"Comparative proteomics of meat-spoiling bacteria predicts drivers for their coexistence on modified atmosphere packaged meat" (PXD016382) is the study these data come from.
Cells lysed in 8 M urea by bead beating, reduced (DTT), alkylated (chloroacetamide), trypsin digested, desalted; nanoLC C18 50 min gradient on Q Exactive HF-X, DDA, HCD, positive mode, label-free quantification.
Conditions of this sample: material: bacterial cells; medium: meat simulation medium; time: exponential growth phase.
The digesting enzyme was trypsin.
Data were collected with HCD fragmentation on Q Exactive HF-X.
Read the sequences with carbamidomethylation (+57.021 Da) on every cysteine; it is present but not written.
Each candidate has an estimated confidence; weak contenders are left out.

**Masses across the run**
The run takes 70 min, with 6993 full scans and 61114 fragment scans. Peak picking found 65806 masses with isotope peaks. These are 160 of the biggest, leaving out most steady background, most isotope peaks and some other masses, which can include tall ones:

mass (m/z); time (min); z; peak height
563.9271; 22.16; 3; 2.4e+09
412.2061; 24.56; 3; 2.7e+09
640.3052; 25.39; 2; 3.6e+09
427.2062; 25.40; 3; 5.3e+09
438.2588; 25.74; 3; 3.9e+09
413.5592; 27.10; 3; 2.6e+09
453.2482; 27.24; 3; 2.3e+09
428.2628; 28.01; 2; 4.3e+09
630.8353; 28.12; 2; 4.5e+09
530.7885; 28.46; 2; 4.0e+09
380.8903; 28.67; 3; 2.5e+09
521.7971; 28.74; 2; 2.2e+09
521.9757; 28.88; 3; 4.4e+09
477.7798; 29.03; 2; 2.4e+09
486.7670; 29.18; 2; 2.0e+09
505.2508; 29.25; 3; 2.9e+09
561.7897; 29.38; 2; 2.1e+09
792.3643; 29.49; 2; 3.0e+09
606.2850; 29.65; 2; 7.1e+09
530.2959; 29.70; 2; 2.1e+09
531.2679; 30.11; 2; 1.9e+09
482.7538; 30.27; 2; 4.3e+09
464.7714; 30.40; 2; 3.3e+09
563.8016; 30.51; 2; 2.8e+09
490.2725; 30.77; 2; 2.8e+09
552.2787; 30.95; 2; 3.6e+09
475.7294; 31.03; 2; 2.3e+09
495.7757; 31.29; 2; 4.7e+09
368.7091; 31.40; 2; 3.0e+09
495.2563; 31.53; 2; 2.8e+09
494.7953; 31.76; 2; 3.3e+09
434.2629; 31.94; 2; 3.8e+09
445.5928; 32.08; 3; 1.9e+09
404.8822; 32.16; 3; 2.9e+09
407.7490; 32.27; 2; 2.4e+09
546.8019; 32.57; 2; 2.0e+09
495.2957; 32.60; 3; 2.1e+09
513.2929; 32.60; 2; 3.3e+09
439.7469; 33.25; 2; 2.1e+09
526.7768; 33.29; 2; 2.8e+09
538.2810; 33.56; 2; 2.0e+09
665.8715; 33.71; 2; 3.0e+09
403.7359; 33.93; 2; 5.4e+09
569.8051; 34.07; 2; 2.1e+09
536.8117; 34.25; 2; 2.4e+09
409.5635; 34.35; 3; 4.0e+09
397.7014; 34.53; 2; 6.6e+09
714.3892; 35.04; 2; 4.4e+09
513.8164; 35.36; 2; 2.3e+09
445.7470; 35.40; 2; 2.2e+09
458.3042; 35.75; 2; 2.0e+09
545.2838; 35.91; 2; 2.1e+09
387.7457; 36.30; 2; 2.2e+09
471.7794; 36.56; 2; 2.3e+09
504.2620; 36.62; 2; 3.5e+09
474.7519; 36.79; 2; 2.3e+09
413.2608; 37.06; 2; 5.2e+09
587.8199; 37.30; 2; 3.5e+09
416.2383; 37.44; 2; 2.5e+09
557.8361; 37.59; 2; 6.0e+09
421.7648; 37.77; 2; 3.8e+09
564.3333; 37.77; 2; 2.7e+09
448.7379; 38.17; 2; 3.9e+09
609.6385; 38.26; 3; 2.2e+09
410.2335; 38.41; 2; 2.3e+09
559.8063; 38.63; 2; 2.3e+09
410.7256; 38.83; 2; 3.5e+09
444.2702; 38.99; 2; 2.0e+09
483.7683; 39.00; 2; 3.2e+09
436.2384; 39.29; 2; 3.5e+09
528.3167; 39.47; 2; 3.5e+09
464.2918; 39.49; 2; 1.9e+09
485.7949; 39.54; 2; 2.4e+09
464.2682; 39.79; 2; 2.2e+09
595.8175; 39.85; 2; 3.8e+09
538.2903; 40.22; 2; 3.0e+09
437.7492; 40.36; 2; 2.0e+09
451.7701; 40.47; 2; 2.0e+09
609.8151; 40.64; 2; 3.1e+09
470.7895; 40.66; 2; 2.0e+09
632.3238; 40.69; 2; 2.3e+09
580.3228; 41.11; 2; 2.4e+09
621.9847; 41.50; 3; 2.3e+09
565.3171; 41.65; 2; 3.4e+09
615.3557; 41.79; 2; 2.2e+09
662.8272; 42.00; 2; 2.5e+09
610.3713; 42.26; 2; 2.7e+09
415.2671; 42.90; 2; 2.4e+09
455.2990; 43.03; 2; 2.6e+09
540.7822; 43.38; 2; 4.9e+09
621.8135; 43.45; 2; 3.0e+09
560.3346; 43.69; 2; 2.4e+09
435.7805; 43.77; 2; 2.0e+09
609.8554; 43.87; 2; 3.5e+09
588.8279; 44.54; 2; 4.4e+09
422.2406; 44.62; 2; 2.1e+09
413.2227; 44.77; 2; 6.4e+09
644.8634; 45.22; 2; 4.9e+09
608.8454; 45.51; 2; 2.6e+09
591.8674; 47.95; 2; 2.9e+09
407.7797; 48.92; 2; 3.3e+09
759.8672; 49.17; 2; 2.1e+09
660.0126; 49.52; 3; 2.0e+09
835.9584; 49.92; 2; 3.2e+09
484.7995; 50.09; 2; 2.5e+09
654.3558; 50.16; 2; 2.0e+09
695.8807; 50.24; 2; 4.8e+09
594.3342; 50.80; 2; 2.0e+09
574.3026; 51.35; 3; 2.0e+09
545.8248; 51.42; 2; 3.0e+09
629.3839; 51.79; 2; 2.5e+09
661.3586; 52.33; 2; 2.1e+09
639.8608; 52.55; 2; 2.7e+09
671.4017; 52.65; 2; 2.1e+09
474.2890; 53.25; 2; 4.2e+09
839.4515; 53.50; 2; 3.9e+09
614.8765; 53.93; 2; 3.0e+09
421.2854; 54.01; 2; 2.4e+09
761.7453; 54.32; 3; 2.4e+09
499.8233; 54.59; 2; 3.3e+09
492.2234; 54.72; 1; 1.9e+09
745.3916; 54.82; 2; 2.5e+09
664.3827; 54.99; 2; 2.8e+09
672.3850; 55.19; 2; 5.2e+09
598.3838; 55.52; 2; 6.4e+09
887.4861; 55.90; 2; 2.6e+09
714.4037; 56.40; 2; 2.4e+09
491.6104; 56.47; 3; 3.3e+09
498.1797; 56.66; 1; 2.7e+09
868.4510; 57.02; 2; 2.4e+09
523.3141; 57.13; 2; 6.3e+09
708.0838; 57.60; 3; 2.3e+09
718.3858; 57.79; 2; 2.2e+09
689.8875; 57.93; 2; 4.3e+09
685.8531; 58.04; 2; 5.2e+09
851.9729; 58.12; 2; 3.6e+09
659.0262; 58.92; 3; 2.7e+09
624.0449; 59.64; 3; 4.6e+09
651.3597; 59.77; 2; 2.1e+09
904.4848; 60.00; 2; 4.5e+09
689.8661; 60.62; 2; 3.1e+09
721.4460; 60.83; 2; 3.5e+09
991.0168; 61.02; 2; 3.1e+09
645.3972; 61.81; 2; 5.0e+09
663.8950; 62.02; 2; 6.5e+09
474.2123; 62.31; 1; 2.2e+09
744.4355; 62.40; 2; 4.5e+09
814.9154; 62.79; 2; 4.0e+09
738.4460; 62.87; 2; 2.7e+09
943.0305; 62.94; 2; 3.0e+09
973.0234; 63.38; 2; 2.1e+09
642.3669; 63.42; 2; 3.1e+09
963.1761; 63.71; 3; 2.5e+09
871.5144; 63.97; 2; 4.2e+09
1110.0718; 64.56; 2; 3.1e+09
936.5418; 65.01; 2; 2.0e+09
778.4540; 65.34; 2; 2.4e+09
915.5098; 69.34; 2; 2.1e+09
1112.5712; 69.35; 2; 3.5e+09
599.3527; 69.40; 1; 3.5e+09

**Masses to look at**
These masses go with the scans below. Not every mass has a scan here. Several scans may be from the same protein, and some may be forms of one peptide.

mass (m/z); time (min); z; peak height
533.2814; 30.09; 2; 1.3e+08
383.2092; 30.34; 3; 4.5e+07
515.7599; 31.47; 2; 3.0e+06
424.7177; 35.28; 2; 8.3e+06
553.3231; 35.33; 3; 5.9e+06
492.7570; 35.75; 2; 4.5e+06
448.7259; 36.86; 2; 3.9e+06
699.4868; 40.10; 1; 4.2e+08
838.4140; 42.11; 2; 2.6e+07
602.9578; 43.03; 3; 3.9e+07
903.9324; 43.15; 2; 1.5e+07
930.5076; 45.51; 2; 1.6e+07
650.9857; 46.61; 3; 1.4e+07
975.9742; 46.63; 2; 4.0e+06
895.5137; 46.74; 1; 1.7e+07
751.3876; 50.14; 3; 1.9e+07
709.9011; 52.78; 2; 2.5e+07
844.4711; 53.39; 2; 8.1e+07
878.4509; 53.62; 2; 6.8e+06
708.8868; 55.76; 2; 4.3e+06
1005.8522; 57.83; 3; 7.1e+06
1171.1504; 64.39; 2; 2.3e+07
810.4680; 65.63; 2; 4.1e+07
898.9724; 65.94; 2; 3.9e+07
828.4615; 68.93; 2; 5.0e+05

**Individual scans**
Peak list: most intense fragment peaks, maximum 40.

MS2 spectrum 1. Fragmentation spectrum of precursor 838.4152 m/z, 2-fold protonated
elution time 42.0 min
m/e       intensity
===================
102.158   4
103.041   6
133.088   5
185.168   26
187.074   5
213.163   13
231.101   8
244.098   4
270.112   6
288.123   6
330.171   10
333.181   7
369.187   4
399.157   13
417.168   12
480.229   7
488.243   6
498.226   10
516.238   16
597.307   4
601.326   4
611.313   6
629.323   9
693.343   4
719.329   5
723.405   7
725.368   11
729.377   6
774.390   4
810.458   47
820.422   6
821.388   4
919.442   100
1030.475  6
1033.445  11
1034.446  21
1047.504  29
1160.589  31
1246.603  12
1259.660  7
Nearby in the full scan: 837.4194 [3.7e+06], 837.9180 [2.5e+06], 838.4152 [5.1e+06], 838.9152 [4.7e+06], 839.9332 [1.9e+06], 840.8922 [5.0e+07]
Candidates:
* GETEVLQPENVSSMR (99%)
Source protein: pyridoxal kinase (thiD, A0A2R8A3N0)
Peak assignments:
internal-VL-CO: 185.17
b_2: 187.07
internal-VL: 213.16
internal-ET: 231.10
internal-EN: 244.10
b_3-H2O: 270.11
b_3: 288.12
internal-TEV: 330.17
b_4-H2O: 399.16
b_4: 417.17
y_4: 480.23
a_5: 488.24
b_5-H2O: 498.23
b_5: 516.24
a_6: 601.33
b_6-H2O: 611.31
b_6: 629.32
y_6: 693.34
y_8: 919.44
y_9-NH3: 1030.48
y_9: 1047.50
y_10: 1160.59
y_11: 1259.66

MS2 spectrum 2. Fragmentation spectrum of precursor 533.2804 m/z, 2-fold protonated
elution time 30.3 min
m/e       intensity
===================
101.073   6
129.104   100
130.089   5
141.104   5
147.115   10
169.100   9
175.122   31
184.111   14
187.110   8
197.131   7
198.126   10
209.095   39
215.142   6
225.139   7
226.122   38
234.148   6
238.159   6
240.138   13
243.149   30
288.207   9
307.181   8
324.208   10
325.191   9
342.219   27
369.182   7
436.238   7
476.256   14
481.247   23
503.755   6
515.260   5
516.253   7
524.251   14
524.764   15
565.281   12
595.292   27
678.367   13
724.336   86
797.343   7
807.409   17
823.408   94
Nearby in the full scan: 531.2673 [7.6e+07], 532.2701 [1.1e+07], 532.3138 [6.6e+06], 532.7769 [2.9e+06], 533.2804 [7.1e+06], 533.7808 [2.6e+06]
Candidates:
* EKEIEFNR selected as M+1 (90%)
Source protein: Ribosome maturation factor RimP (rimP, A0A2R7ZZR7)
Peak assignments:
y_1: 175.12
b_2-H2O: 240.14
b_3-H2O: 369.18
y_3: 436.24
y_4: 565.28
y_5: 678.37
y_6: 807.41

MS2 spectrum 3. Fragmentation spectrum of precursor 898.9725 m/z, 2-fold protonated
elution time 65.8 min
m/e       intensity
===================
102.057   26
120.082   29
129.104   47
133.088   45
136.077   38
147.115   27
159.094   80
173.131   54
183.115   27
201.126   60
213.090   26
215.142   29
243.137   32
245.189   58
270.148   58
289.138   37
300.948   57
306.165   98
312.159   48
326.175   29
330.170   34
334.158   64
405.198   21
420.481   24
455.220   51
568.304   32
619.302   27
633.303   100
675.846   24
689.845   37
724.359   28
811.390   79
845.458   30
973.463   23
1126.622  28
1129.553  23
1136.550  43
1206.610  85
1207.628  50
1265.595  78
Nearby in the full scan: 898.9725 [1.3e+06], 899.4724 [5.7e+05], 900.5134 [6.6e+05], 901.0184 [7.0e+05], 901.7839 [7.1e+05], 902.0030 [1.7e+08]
Candidates:
* WFADKYPDIELSSLL (99%)
Source protein: Peptide chain release factor 3 (prfC, A0A2R7ZZD4)
Peak assignments:
E immonium: 102.06
F immonium: 120.08
Y immonium: 136.08
W immonium: 159.09
internal-LS-CO: 173.13
internal-LS-H2O: 183.12
internal-LS: 201.13
internal-PD: 213.09
internal-IE-CO: 215.14
internal-IE: 243.14
y_2: 245.19
a_2: 306.17
internal-ELS-H2O: 312.16
internal-PDI: 326.18
internal-ELS: 330.17
b_2: 334.16
b_3: 405.20
internal-PDIE: 455.22
internal-PDIEL: 568.30
b_10++: 633.30
b_11++: 689.85
b_12-H2O++: 724.36
b_6: 811.39
b_9: 1136.55
b_10: 1265.60

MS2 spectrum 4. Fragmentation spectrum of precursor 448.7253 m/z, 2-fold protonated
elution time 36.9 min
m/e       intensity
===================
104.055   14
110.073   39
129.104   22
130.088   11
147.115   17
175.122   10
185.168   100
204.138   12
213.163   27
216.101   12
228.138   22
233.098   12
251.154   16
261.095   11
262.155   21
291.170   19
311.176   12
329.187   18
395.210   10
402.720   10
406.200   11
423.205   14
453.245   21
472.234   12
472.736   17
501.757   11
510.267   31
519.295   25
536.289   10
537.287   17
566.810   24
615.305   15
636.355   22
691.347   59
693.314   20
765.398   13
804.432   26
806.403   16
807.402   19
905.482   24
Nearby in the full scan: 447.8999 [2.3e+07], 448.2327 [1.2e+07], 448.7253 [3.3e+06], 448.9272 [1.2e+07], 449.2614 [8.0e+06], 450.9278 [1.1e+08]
Candidates:
* MEVTNFR (90%)
Source protein: Protein-tyrosine-phosphatase (CKN69_02600, A0A2R8A483)
Peak assignments:
M immonium: 104.06
y_1: 175.12
a_2: 233.10
b_2: 261.10
y_4: 537.29
y_5: 636.36
y_6: 765.40
Further peaks fit a co-eluting peptide: LGDIHLATDDGSK (3+), giving y_1 147.12, y_3 291.17, y_4 406.20, b_5 536.29, y_7 693.31, y_8 806.40

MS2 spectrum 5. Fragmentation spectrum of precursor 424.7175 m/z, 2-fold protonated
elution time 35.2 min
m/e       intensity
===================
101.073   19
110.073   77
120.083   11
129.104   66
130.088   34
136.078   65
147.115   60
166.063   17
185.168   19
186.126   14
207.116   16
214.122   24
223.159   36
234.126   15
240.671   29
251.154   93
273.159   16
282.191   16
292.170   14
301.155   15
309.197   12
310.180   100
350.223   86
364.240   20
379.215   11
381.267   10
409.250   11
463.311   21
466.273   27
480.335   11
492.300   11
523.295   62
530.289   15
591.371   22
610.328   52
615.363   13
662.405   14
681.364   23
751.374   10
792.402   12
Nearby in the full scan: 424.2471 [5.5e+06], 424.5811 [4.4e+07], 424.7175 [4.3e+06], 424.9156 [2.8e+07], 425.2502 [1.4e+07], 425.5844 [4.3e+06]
Candidates:
* PNDFLDK (90%)
Source protein: RDD domain-containing protein (CKN69_09645, A0A7Z8CX26)
Peak assignments:
F immonium: 120.08
y_1-NH3: 130.09
y_1: 147.12
y_6: 751.37

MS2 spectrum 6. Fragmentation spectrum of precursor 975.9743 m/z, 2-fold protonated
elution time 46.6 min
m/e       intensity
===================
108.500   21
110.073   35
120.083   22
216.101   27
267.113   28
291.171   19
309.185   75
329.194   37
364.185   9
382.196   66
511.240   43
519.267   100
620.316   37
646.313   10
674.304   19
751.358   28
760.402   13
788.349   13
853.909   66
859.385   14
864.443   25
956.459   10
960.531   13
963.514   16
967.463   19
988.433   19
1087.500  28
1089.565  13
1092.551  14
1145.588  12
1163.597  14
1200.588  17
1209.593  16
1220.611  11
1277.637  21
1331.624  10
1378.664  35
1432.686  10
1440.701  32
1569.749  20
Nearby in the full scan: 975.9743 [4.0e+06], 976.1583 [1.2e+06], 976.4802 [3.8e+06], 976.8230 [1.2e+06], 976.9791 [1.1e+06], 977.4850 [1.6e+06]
Candidates:
* MLHEYNAEVIMTPMGSK (99%)
Source protein: Peptide chain release factor 3 (prfC, A0A2R7ZZD4)
Peak assignments:
H immonium: 110.07
internal-HE: 267.11
y_3: 291.17
b_3-H2O: 364.19
b_3: 382.20
b_4: 511.24
y_5: 519.27
y_6: 620.32
a_5: 646.31
b_5: 674.30
y_7: 751.36
b_6: 788.35
y_15++: 853.91
b_7: 859.39
y_8: 864.44
y_9: 963.51
prec-NH3++: 967.46
b_8: 988.43
b_9: 1087.50
y_10: 1092.55
y_11-H2O: 1145.59
y_11: 1163.60
b_10: 1200.59
y_12: 1277.64
b_11: 1331.62
b_12: 1432.69
y_13: 1440.70
y_14: 1569.75

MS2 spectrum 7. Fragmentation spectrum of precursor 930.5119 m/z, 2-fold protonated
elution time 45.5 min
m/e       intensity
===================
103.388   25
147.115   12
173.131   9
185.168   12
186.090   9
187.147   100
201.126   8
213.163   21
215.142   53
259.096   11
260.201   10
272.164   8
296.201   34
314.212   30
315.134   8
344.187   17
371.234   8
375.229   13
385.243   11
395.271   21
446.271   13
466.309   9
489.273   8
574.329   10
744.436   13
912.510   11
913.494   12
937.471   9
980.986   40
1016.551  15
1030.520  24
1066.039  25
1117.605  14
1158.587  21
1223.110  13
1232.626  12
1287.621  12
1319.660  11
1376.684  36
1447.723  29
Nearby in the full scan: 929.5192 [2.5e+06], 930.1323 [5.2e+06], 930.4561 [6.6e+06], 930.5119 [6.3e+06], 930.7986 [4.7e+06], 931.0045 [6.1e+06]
Candidates:
* VLTVAGSDTSGGAGLQADLK (90%)
Source protein: pyridoxal kinase (thiD, A0A2R8A3N0)
Peak assignments:
y_1: 147.12
a_2: 185.17
internal-GGA: 186.09
b_2: 213.16
y_2: 260.20
internal-TVA: 272.16
b_3-H2O: 296.20
b_3: 314.21
internal-QAD: 315.13
y_3: 375.23
b_4-H2O: 395.27
y_4: 446.27
b_5-H2O: 466.31
y_5: 574.33
y_7: 744.44
y_11: 1016.55
y_12: 1117.61
y_13: 1232.63
y_14: 1319.66
y_15: 1376.68
y_16: 1447.72

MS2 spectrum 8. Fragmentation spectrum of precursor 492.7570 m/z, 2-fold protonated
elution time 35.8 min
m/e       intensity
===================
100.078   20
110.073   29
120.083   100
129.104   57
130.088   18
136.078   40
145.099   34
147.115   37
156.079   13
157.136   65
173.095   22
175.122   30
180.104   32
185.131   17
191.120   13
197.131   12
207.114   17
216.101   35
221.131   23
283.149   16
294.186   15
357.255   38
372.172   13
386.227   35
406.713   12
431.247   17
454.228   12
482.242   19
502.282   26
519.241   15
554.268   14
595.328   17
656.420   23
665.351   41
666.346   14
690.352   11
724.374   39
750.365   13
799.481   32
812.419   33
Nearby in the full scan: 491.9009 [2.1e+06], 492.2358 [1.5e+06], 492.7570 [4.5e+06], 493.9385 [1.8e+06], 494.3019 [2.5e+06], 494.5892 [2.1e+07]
Candidates:
* ATFYAHFK (99%)
Source protein: TetR/AcrR family transcriptional regulator (MX635_07995, A0AAW8RBF9)
Peak assignments:
H immonium: 110.07
F immonium: 120.08
y_1-H2O: 129.10
y_1-NH3: 130.09
Y immonium: 136.08
a_2: 145.10
y_1: 147.12
b_2: 173.10
y_2: 294.19
internal-YAH: 372.17
y_6++: 406.71
y_3: 431.25
y_4: 502.28
internal-FYAH: 519.24
b_5: 554.27
y_5: 665.35
y_6: 812.42

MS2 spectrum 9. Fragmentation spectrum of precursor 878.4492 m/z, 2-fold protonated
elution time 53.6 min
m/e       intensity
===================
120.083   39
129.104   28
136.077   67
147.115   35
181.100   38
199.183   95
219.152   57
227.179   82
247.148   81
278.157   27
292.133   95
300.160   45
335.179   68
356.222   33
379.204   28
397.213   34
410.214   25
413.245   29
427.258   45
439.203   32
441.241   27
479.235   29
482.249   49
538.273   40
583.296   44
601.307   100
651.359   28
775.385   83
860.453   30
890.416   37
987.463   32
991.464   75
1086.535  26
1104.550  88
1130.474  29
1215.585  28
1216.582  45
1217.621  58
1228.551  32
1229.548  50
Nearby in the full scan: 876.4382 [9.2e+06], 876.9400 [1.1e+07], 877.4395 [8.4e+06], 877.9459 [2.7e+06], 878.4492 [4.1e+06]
Candidates:
* VFYQILTDGPAANSMK selected as M+1 (90%)
Source protein: TetR/AcrR family transcriptional regulator (MX635_07995, A0AAW8RBF9)
Peak assignments:
F immonium: 120.08
y_1-H2O: 129.10
Y immonium: 136.08
y_1: 147.12
internal-IL-CO: 199.18
a_2: 219.15
internal-IL: 227.18
b_2: 247.15
y_2: 278.16
internal-YQ: 292.13
b_3: 410.21
internal-FYQ: 439.20
y_4: 479.24
b_4: 538.27
b_5: 651.36
y_8: 775.39
y_9: 890.42
y_10: 991.46
y_11-H2O: 1086.54
y_11: 1104.55

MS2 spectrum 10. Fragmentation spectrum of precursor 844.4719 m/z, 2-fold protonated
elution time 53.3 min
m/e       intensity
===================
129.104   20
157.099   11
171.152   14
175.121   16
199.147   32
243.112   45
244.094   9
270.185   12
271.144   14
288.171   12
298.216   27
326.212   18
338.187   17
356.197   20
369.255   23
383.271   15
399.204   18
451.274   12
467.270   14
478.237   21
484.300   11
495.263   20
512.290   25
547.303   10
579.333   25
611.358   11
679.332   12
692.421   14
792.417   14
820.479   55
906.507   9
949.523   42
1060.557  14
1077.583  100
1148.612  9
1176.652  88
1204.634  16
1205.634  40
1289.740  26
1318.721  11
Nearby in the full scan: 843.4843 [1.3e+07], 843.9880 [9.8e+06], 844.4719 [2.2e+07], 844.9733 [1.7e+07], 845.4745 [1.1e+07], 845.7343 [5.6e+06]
Candidates:
* GVNQLVQEGAIQLYR (99%)
Source protein: Peptide chain release factor 3 (prfC, A0A2R7ZZD4)
Peak assignments:
a_2: 129.10
b_2: 157.10
y_1: 175.12
internal-NQ: 243.11
b_3: 271.14
y_2: 338.19
internal-NQL: 356.20
b_4: 399.20
y_3: 451.27
b_5-NH3: 495.26
b_5: 512.29
y_4: 579.33
b_6: 611.36
y_5: 692.42
y_7: 820.48
y_8: 949.52
y_9-NH3: 1060.56
y_9: 1077.58
y_10: 1176.65
y_11: 1289.74
Further peaks fit a co-eluting peptide: VVVALGGNAILSTDASAK (2+), giving b_2 199.15, b_3 298.22, b_4 369.26, y_7 679.33, y_8 792.42, y_13 1204.63

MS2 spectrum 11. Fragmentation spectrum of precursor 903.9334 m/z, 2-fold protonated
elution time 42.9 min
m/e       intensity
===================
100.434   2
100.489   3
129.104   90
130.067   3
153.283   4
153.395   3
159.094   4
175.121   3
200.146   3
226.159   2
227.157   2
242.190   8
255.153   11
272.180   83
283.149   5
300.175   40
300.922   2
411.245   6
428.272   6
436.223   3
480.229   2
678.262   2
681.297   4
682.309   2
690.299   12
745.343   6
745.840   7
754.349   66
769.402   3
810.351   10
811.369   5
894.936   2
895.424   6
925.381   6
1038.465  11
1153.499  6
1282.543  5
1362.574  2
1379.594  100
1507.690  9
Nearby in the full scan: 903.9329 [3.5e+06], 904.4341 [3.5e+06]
Candidates:
* WIKPEDLDENMSSSR (99%)
Source protein: Peptide chain release factor 3 (prfC, A0A2R7ZZD4)
Peak assignments:
W immonium: 159.09
y_1: 175.12
internal-KP: 226.16
internal-IK: 242.19
a_2: 272.18
b_2: 300.18
b_3-NH3: 411.25
b_3: 428.27
y_4: 436.22
y_12++: 690.30
y_13-H2O++: 745.34
y_13-NH3++: 745.84
y_13++: 754.35
b_6: 769.40
y_7: 810.35
prec-H2O++: 894.94
prec-NH3++: 895.42
y_8: 925.38
y_9: 1038.47
y_10: 1153.50
y_11: 1282.54
y_12-NH3: 1362.57
y_12: 1379.59
y_13: 1507.69

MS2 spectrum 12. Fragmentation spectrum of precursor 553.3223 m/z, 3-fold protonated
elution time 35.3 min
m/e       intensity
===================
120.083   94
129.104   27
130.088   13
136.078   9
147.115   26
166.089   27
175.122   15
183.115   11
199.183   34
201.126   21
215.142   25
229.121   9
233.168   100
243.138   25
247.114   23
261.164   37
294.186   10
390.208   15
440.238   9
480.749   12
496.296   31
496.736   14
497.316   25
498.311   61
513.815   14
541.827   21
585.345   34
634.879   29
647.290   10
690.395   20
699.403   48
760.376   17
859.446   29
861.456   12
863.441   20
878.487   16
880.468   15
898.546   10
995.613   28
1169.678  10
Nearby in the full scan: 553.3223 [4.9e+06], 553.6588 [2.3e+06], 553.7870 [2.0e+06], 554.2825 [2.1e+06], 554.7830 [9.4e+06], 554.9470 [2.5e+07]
Candidates:
* FLEVSSPGAERPLKK (99%)
Source protein: Ribosome maturation factor RimP (rimP, A0A2R7ZZR7)
Peak assignments:
F immonium: 120.08
y_1-H2O: 129.10
y_1-NH3: 130.09
y_1: 147.12
internal-EV-CO: 201.13
internal-LE-CO: 215.14
internal-EV: 229.12
a_2: 233.17
internal-LE: 243.14
b_2: 261.16
b_3: 390.21
internal-ERPL: 496.30
y_9++: 498.31
y_10++: 541.83
y_11++: 585.35
y_12++: 634.88
y_13-H2O++: 690.40
y_13++: 699.40
y_9: 995.61
y_11: 1169.68

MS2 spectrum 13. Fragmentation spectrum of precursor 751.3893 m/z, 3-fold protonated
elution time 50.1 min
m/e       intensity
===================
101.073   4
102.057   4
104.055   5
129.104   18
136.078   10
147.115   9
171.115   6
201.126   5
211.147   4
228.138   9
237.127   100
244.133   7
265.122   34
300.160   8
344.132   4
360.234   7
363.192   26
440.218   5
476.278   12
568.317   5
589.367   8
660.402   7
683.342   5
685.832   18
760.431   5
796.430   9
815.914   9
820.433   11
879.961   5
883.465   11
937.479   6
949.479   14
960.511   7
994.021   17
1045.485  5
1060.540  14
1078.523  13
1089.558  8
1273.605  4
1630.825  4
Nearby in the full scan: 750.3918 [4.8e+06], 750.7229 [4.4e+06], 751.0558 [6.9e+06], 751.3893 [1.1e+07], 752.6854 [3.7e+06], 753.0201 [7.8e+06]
Candidates:
* TYIDKPGGIDIEECALISEK selected as M+1 (99%)
Source protein: Ribosome maturation factor RimP (rimP, A0A2R7ZZR7)
Peak assignments:
E immonium: 102.06
y_1-H2O: 129.10
Y immonium: 136.08
y_1: 147.12
internal-GI: 171.12
internal-IS: 201.13
internal-GGI: 228.14
a_2: 237.13
internal-DK: 244.13
b_2: 265.12
y_3: 363.19
internal-PGGID: 440.22
y_4: 476.28
y_5: 589.37
y_6: 660.40
y_15++: 815.91
y_7: 820.43
y_16++: 879.96
y_17++: 937.48
y_8: 949.48
y_18++: 994.02
b_10: 1060.54
y_9: 1078.52
y_15: 1630.83

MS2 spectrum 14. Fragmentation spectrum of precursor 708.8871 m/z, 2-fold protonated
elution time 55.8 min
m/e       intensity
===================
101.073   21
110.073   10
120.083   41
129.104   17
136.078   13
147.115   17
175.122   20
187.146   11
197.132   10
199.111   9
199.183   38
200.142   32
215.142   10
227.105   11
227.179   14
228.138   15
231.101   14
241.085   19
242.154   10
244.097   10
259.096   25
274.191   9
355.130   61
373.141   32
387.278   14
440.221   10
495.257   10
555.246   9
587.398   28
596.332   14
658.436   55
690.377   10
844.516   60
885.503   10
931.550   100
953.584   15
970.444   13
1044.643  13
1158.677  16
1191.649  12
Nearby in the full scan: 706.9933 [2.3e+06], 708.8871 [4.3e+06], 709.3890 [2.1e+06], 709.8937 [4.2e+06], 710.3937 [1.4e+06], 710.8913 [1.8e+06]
Candidates:
* EENLSWATVIVR (99%)
Source protein: RDD domain-containing protein (CKN69_09645, A0A7Z8CX26)
Peak assignments:
y_1: 175.12
internal-NL-CO: 200.14
internal-NL: 228.14
a_2: 231.10
b_2-H2O: 241.09
internal-EN: 244.10
b_2: 259.10
y_2: 274.19
b_3-H2O: 355.13
b_3: 373.14
y_3: 387.28
b_5-H2O: 555.25
y_5: 587.40
y_6: 658.44
y_7: 844.52
y_8: 931.55
y_9: 1044.64
y_10: 1158.68

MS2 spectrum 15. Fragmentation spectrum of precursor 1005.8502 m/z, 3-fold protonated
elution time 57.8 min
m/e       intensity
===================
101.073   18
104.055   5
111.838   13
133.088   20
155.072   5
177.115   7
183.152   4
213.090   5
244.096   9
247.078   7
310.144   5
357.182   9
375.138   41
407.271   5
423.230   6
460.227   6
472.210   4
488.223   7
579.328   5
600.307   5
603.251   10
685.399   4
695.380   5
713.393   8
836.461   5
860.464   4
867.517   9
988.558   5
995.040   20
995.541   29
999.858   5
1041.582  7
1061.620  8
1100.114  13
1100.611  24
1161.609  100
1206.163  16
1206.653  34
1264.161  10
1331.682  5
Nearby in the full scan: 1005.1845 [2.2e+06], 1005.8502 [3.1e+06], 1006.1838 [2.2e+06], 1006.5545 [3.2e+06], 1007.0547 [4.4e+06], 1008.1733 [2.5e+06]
Candidates:
* MDQIDPDPIPQAYFLEVSSPGAERPLK selected as M+2 (65%)
* MDQIDPDPIPQ(+0.98)AYFLEVSSPGAERPLK selected as M+1 (20%)
Source protein: Ribosome maturation factor RimP (rimP, A0A2R7ZZR7)
Peak assignments for the first candidate:
Q immonium: 101.07
M immonium: 104.06
b_2: 247.08
internal-PDP: 310.14
internal-DQI: 357.18
b_3: 375.14
internal-PDPI: 423.23
a_4: 460.23
internal-DQID: 472.21
b_4: 488.22
b_5: 603.25
y_8: 867.52
y_18++: 995.04
y_18++ isotope: 995.54
y_10: 1041.58
y_20++: 1100.11
y_20++ isotope: 1100.61

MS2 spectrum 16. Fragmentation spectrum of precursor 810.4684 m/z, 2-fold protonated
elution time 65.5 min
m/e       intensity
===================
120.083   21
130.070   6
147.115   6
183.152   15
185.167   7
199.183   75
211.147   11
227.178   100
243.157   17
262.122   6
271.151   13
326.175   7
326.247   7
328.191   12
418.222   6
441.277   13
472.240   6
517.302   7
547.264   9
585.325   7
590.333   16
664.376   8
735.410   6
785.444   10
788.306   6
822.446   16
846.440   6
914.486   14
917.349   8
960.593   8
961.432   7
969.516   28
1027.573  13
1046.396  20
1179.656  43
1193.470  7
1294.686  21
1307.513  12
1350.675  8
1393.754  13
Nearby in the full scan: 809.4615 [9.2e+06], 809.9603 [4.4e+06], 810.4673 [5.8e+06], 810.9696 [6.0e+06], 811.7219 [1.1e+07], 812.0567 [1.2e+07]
Candidates:
* ILVDPIFSAFQLEK (95%)
Source protein: RDD domain-containing protein (CKN69_09645, A0A7Z8CX26)
Peak assignments:
F immonium: 120.08
y_1: 147.12
internal-PI-CO: 183.15
a_2: 199.18
internal-PI: 211.15
b_2: 227.18
internal-DPI: 326.18
b_3: 326.25
internal-LVD: 328.19
b_4: 441.28
y_4: 517.30
y_10++: 590.33
y_5: 664.38
y_6: 735.41
y_7: 822.45
y_8: 969.52
y_10: 1179.66
y_11: 1294.69
y_12: 1393.75

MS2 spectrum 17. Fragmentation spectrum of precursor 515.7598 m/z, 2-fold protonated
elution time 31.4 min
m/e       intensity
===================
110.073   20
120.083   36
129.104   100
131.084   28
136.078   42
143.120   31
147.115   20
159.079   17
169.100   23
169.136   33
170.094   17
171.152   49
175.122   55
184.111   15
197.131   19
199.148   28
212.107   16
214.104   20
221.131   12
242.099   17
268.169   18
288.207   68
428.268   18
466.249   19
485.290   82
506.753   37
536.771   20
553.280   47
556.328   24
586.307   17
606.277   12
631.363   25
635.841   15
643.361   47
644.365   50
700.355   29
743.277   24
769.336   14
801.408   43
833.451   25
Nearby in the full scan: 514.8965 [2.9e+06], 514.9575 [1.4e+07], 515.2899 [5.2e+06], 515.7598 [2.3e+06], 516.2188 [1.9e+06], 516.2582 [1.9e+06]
Candidates:
* QTTFSYQR (98%)
Source protein: tRNA(Ile)-lysidine synthase (tilS, A0A7Z8CXV6)
Peak assignments:
F immonium: 120.08
Y immonium: 136.08
y_1: 175.12
b_2-H2O: 212.11
y_3: 466.25
prec-H2O++: 506.75
y_4: 553.28
y_5: 700.36

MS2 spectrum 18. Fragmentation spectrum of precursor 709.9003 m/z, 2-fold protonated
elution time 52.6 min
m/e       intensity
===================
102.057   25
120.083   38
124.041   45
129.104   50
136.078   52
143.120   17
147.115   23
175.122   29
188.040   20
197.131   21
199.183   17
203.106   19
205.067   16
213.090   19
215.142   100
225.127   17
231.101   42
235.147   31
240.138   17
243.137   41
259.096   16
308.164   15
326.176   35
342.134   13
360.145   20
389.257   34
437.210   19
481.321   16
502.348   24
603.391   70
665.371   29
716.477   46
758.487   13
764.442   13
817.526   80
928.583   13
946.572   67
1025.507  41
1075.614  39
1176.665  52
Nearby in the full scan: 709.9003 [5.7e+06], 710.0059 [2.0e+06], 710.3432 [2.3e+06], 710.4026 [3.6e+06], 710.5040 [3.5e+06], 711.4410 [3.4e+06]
Candidates:
* ELTEETLTLTIR (99%)
Source protein: Ribosome maturation factor RimP (rimP, A0A2R7ZZR7)
Peak assignments:
a_1: 102.06
y_1: 175.12
internal-TE-CO: 203.11
internal-TE-H2O: 213.09
a_2: 215.14
b_2-H2O: 225.13
internal-TE: 231.10
b_2: 243.14
internal-EE: 259.10
b_3-H2O: 326.18
internal-TEE-H2O: 342.13
internal-TEE: 360.15
y_3: 389.26
y_5: 603.39
y_6: 716.48
y_7: 817.53
y_8: 946.57
y_9: 1075.61
y_10: 1176.67

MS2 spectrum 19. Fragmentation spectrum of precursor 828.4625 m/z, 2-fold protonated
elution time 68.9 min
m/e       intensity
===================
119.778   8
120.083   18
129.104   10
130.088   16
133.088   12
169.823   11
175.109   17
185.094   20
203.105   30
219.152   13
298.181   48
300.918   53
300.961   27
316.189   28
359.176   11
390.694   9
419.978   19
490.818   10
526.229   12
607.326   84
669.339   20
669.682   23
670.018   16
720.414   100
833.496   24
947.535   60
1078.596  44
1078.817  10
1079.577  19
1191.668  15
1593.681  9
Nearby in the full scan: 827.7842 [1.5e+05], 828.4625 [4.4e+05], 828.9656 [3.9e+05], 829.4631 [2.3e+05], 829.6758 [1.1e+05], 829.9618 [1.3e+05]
Candidates:
* TTYINLDILGKM(+15.99)GAK selected as M+2 (80%)
* other (20%)
Source protein: Protein-tyrosine-phosphatase (CKN69_02600, A0A2R8A483), if the peptide is right
Peak assignments:
y_1-H2O: 129.10
y_1-NH3: 130.09
a_2: 175.11
b_2-H2O: 185.09
b_2: 203.11
y_6: 607.33
y_7: 720.41
y_8: 833.50

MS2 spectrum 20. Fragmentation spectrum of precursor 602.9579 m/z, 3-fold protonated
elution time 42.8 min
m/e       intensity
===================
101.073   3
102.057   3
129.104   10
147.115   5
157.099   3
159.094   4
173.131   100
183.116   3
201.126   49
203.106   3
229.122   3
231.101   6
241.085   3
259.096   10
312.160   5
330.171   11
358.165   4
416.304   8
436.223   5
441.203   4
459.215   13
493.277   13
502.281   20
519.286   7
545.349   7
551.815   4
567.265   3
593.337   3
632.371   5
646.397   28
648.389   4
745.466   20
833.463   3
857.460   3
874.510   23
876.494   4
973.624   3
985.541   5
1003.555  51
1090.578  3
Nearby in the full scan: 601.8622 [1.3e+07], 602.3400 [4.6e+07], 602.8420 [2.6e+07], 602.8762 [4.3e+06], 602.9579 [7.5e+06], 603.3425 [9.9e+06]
Candidates:
* WIKPEDLDENMSSSR (60%)
* other (40%)
Source protein: Peptide chain release factor 3 (prfC, A0A2R7ZZD4), if the peptide is right
Peak assignments:
W immonium: 159.09
y_4: 436.22
y_5: 567.27

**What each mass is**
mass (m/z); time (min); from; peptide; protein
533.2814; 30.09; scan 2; EKEIEFNR selected as M+1; rimP
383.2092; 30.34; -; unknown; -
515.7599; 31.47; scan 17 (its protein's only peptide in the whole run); QTTFSYQR; tilS (rests on one peptide)
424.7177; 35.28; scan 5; PNDFLDK; RDD domain-containing protein (A0A7Z8CX26)
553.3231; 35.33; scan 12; FLEVSSPGAERPLKK; rimP
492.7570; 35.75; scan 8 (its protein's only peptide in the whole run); ATFYAHFK; TetR/AcrR family transcriptional regulator (A0AAW8RBF9) (rests on one peptide)
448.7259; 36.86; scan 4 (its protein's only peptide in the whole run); MEVTNFR; Protein-tyrosine-phosphatase (A0A2R8A483) (rests on one peptide)
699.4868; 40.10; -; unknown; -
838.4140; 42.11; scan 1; GETEVLQPENVSSMR; thiD
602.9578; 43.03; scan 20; WIKPEDLDENMSSSR (uncertain); prfC, if the peptide is right
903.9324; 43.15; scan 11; WIKPEDLDENMSSSR; prfC
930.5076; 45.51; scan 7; VLTVAGSDTSGGAGLQADLK; thiD
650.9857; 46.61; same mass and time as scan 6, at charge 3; MLHEYNAEVIMTPMGSK; prfC
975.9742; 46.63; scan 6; MLHEYNAEVIMTPMGSK; prfC
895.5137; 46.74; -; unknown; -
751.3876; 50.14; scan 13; TYIDKPGGIDIEECALISEK selected as M+1; rimP
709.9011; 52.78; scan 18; ELTEETLTLTIR; rimP
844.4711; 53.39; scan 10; GVNQLVQEGAIQLYR; prfC
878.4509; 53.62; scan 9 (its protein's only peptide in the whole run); VFYQILTDGPAANSMK selected as M+1; TetR/AcrR family transcriptional regulator (A0AAW8RBF9) (rests on one peptide)
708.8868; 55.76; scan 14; EENLSWATVIVR; RDD domain-containing protein (A0A7Z8CX26)
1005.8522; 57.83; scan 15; MDQIDPDPIPQAYFLEVSSPGAERPLK selected as M+2 (uncertain); rimP
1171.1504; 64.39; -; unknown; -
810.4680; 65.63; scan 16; ILVDPIFSAFQLEK; RDD domain-containing protein (A0A7Z8CX26)
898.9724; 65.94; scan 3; WFADKYPDIELSSLL; prfC
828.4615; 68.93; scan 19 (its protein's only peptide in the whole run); TTYINLDILGKM(+15.99)GAK selected as M+2 (uncertain); Protein-tyrosine-phosphatase (A0A2R8A483), if the peptide is right (rests on one peptide)

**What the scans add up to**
- Scans 1 and 7: 2 peptides of pyridoxal kinase (thiD, A0A2R8A3N0). These scans cover residues 6-25 and 114-128 of its 268 residues.
- Scans 2, 12, 13, 15 and 18: 5 peptides of Ribosome maturation factor RimP (rimP, A0A2R7ZZR7). These scans cover residues 39-58, 63-90, 122-133 and 138-145 of its 157 residues.
- Scans 3, 6, 10 and 11: 4 peptides of Peptide chain release factor 3 (prfC, A0A2R7ZZD4). These scans cover residues 416-430, 454-470, 474-488 and 511-525 of its 525 residues. Scan 20 may belong here too.
- Scans 5, 14 and 16: 3 peptides of RDD domain-containing protein (CKN69_09645, A0A7Z8CX26). These scans cover residues 2-8, 133-146 and 192-203 of its 257 residues.
- Scans 8 and 9: 2 peptides of TetR/AcrR family transcriptional regulator (MX635_07995, A0AAW8RBF9). These scans cover residues 49-56 and 109-124 of its 205 residues.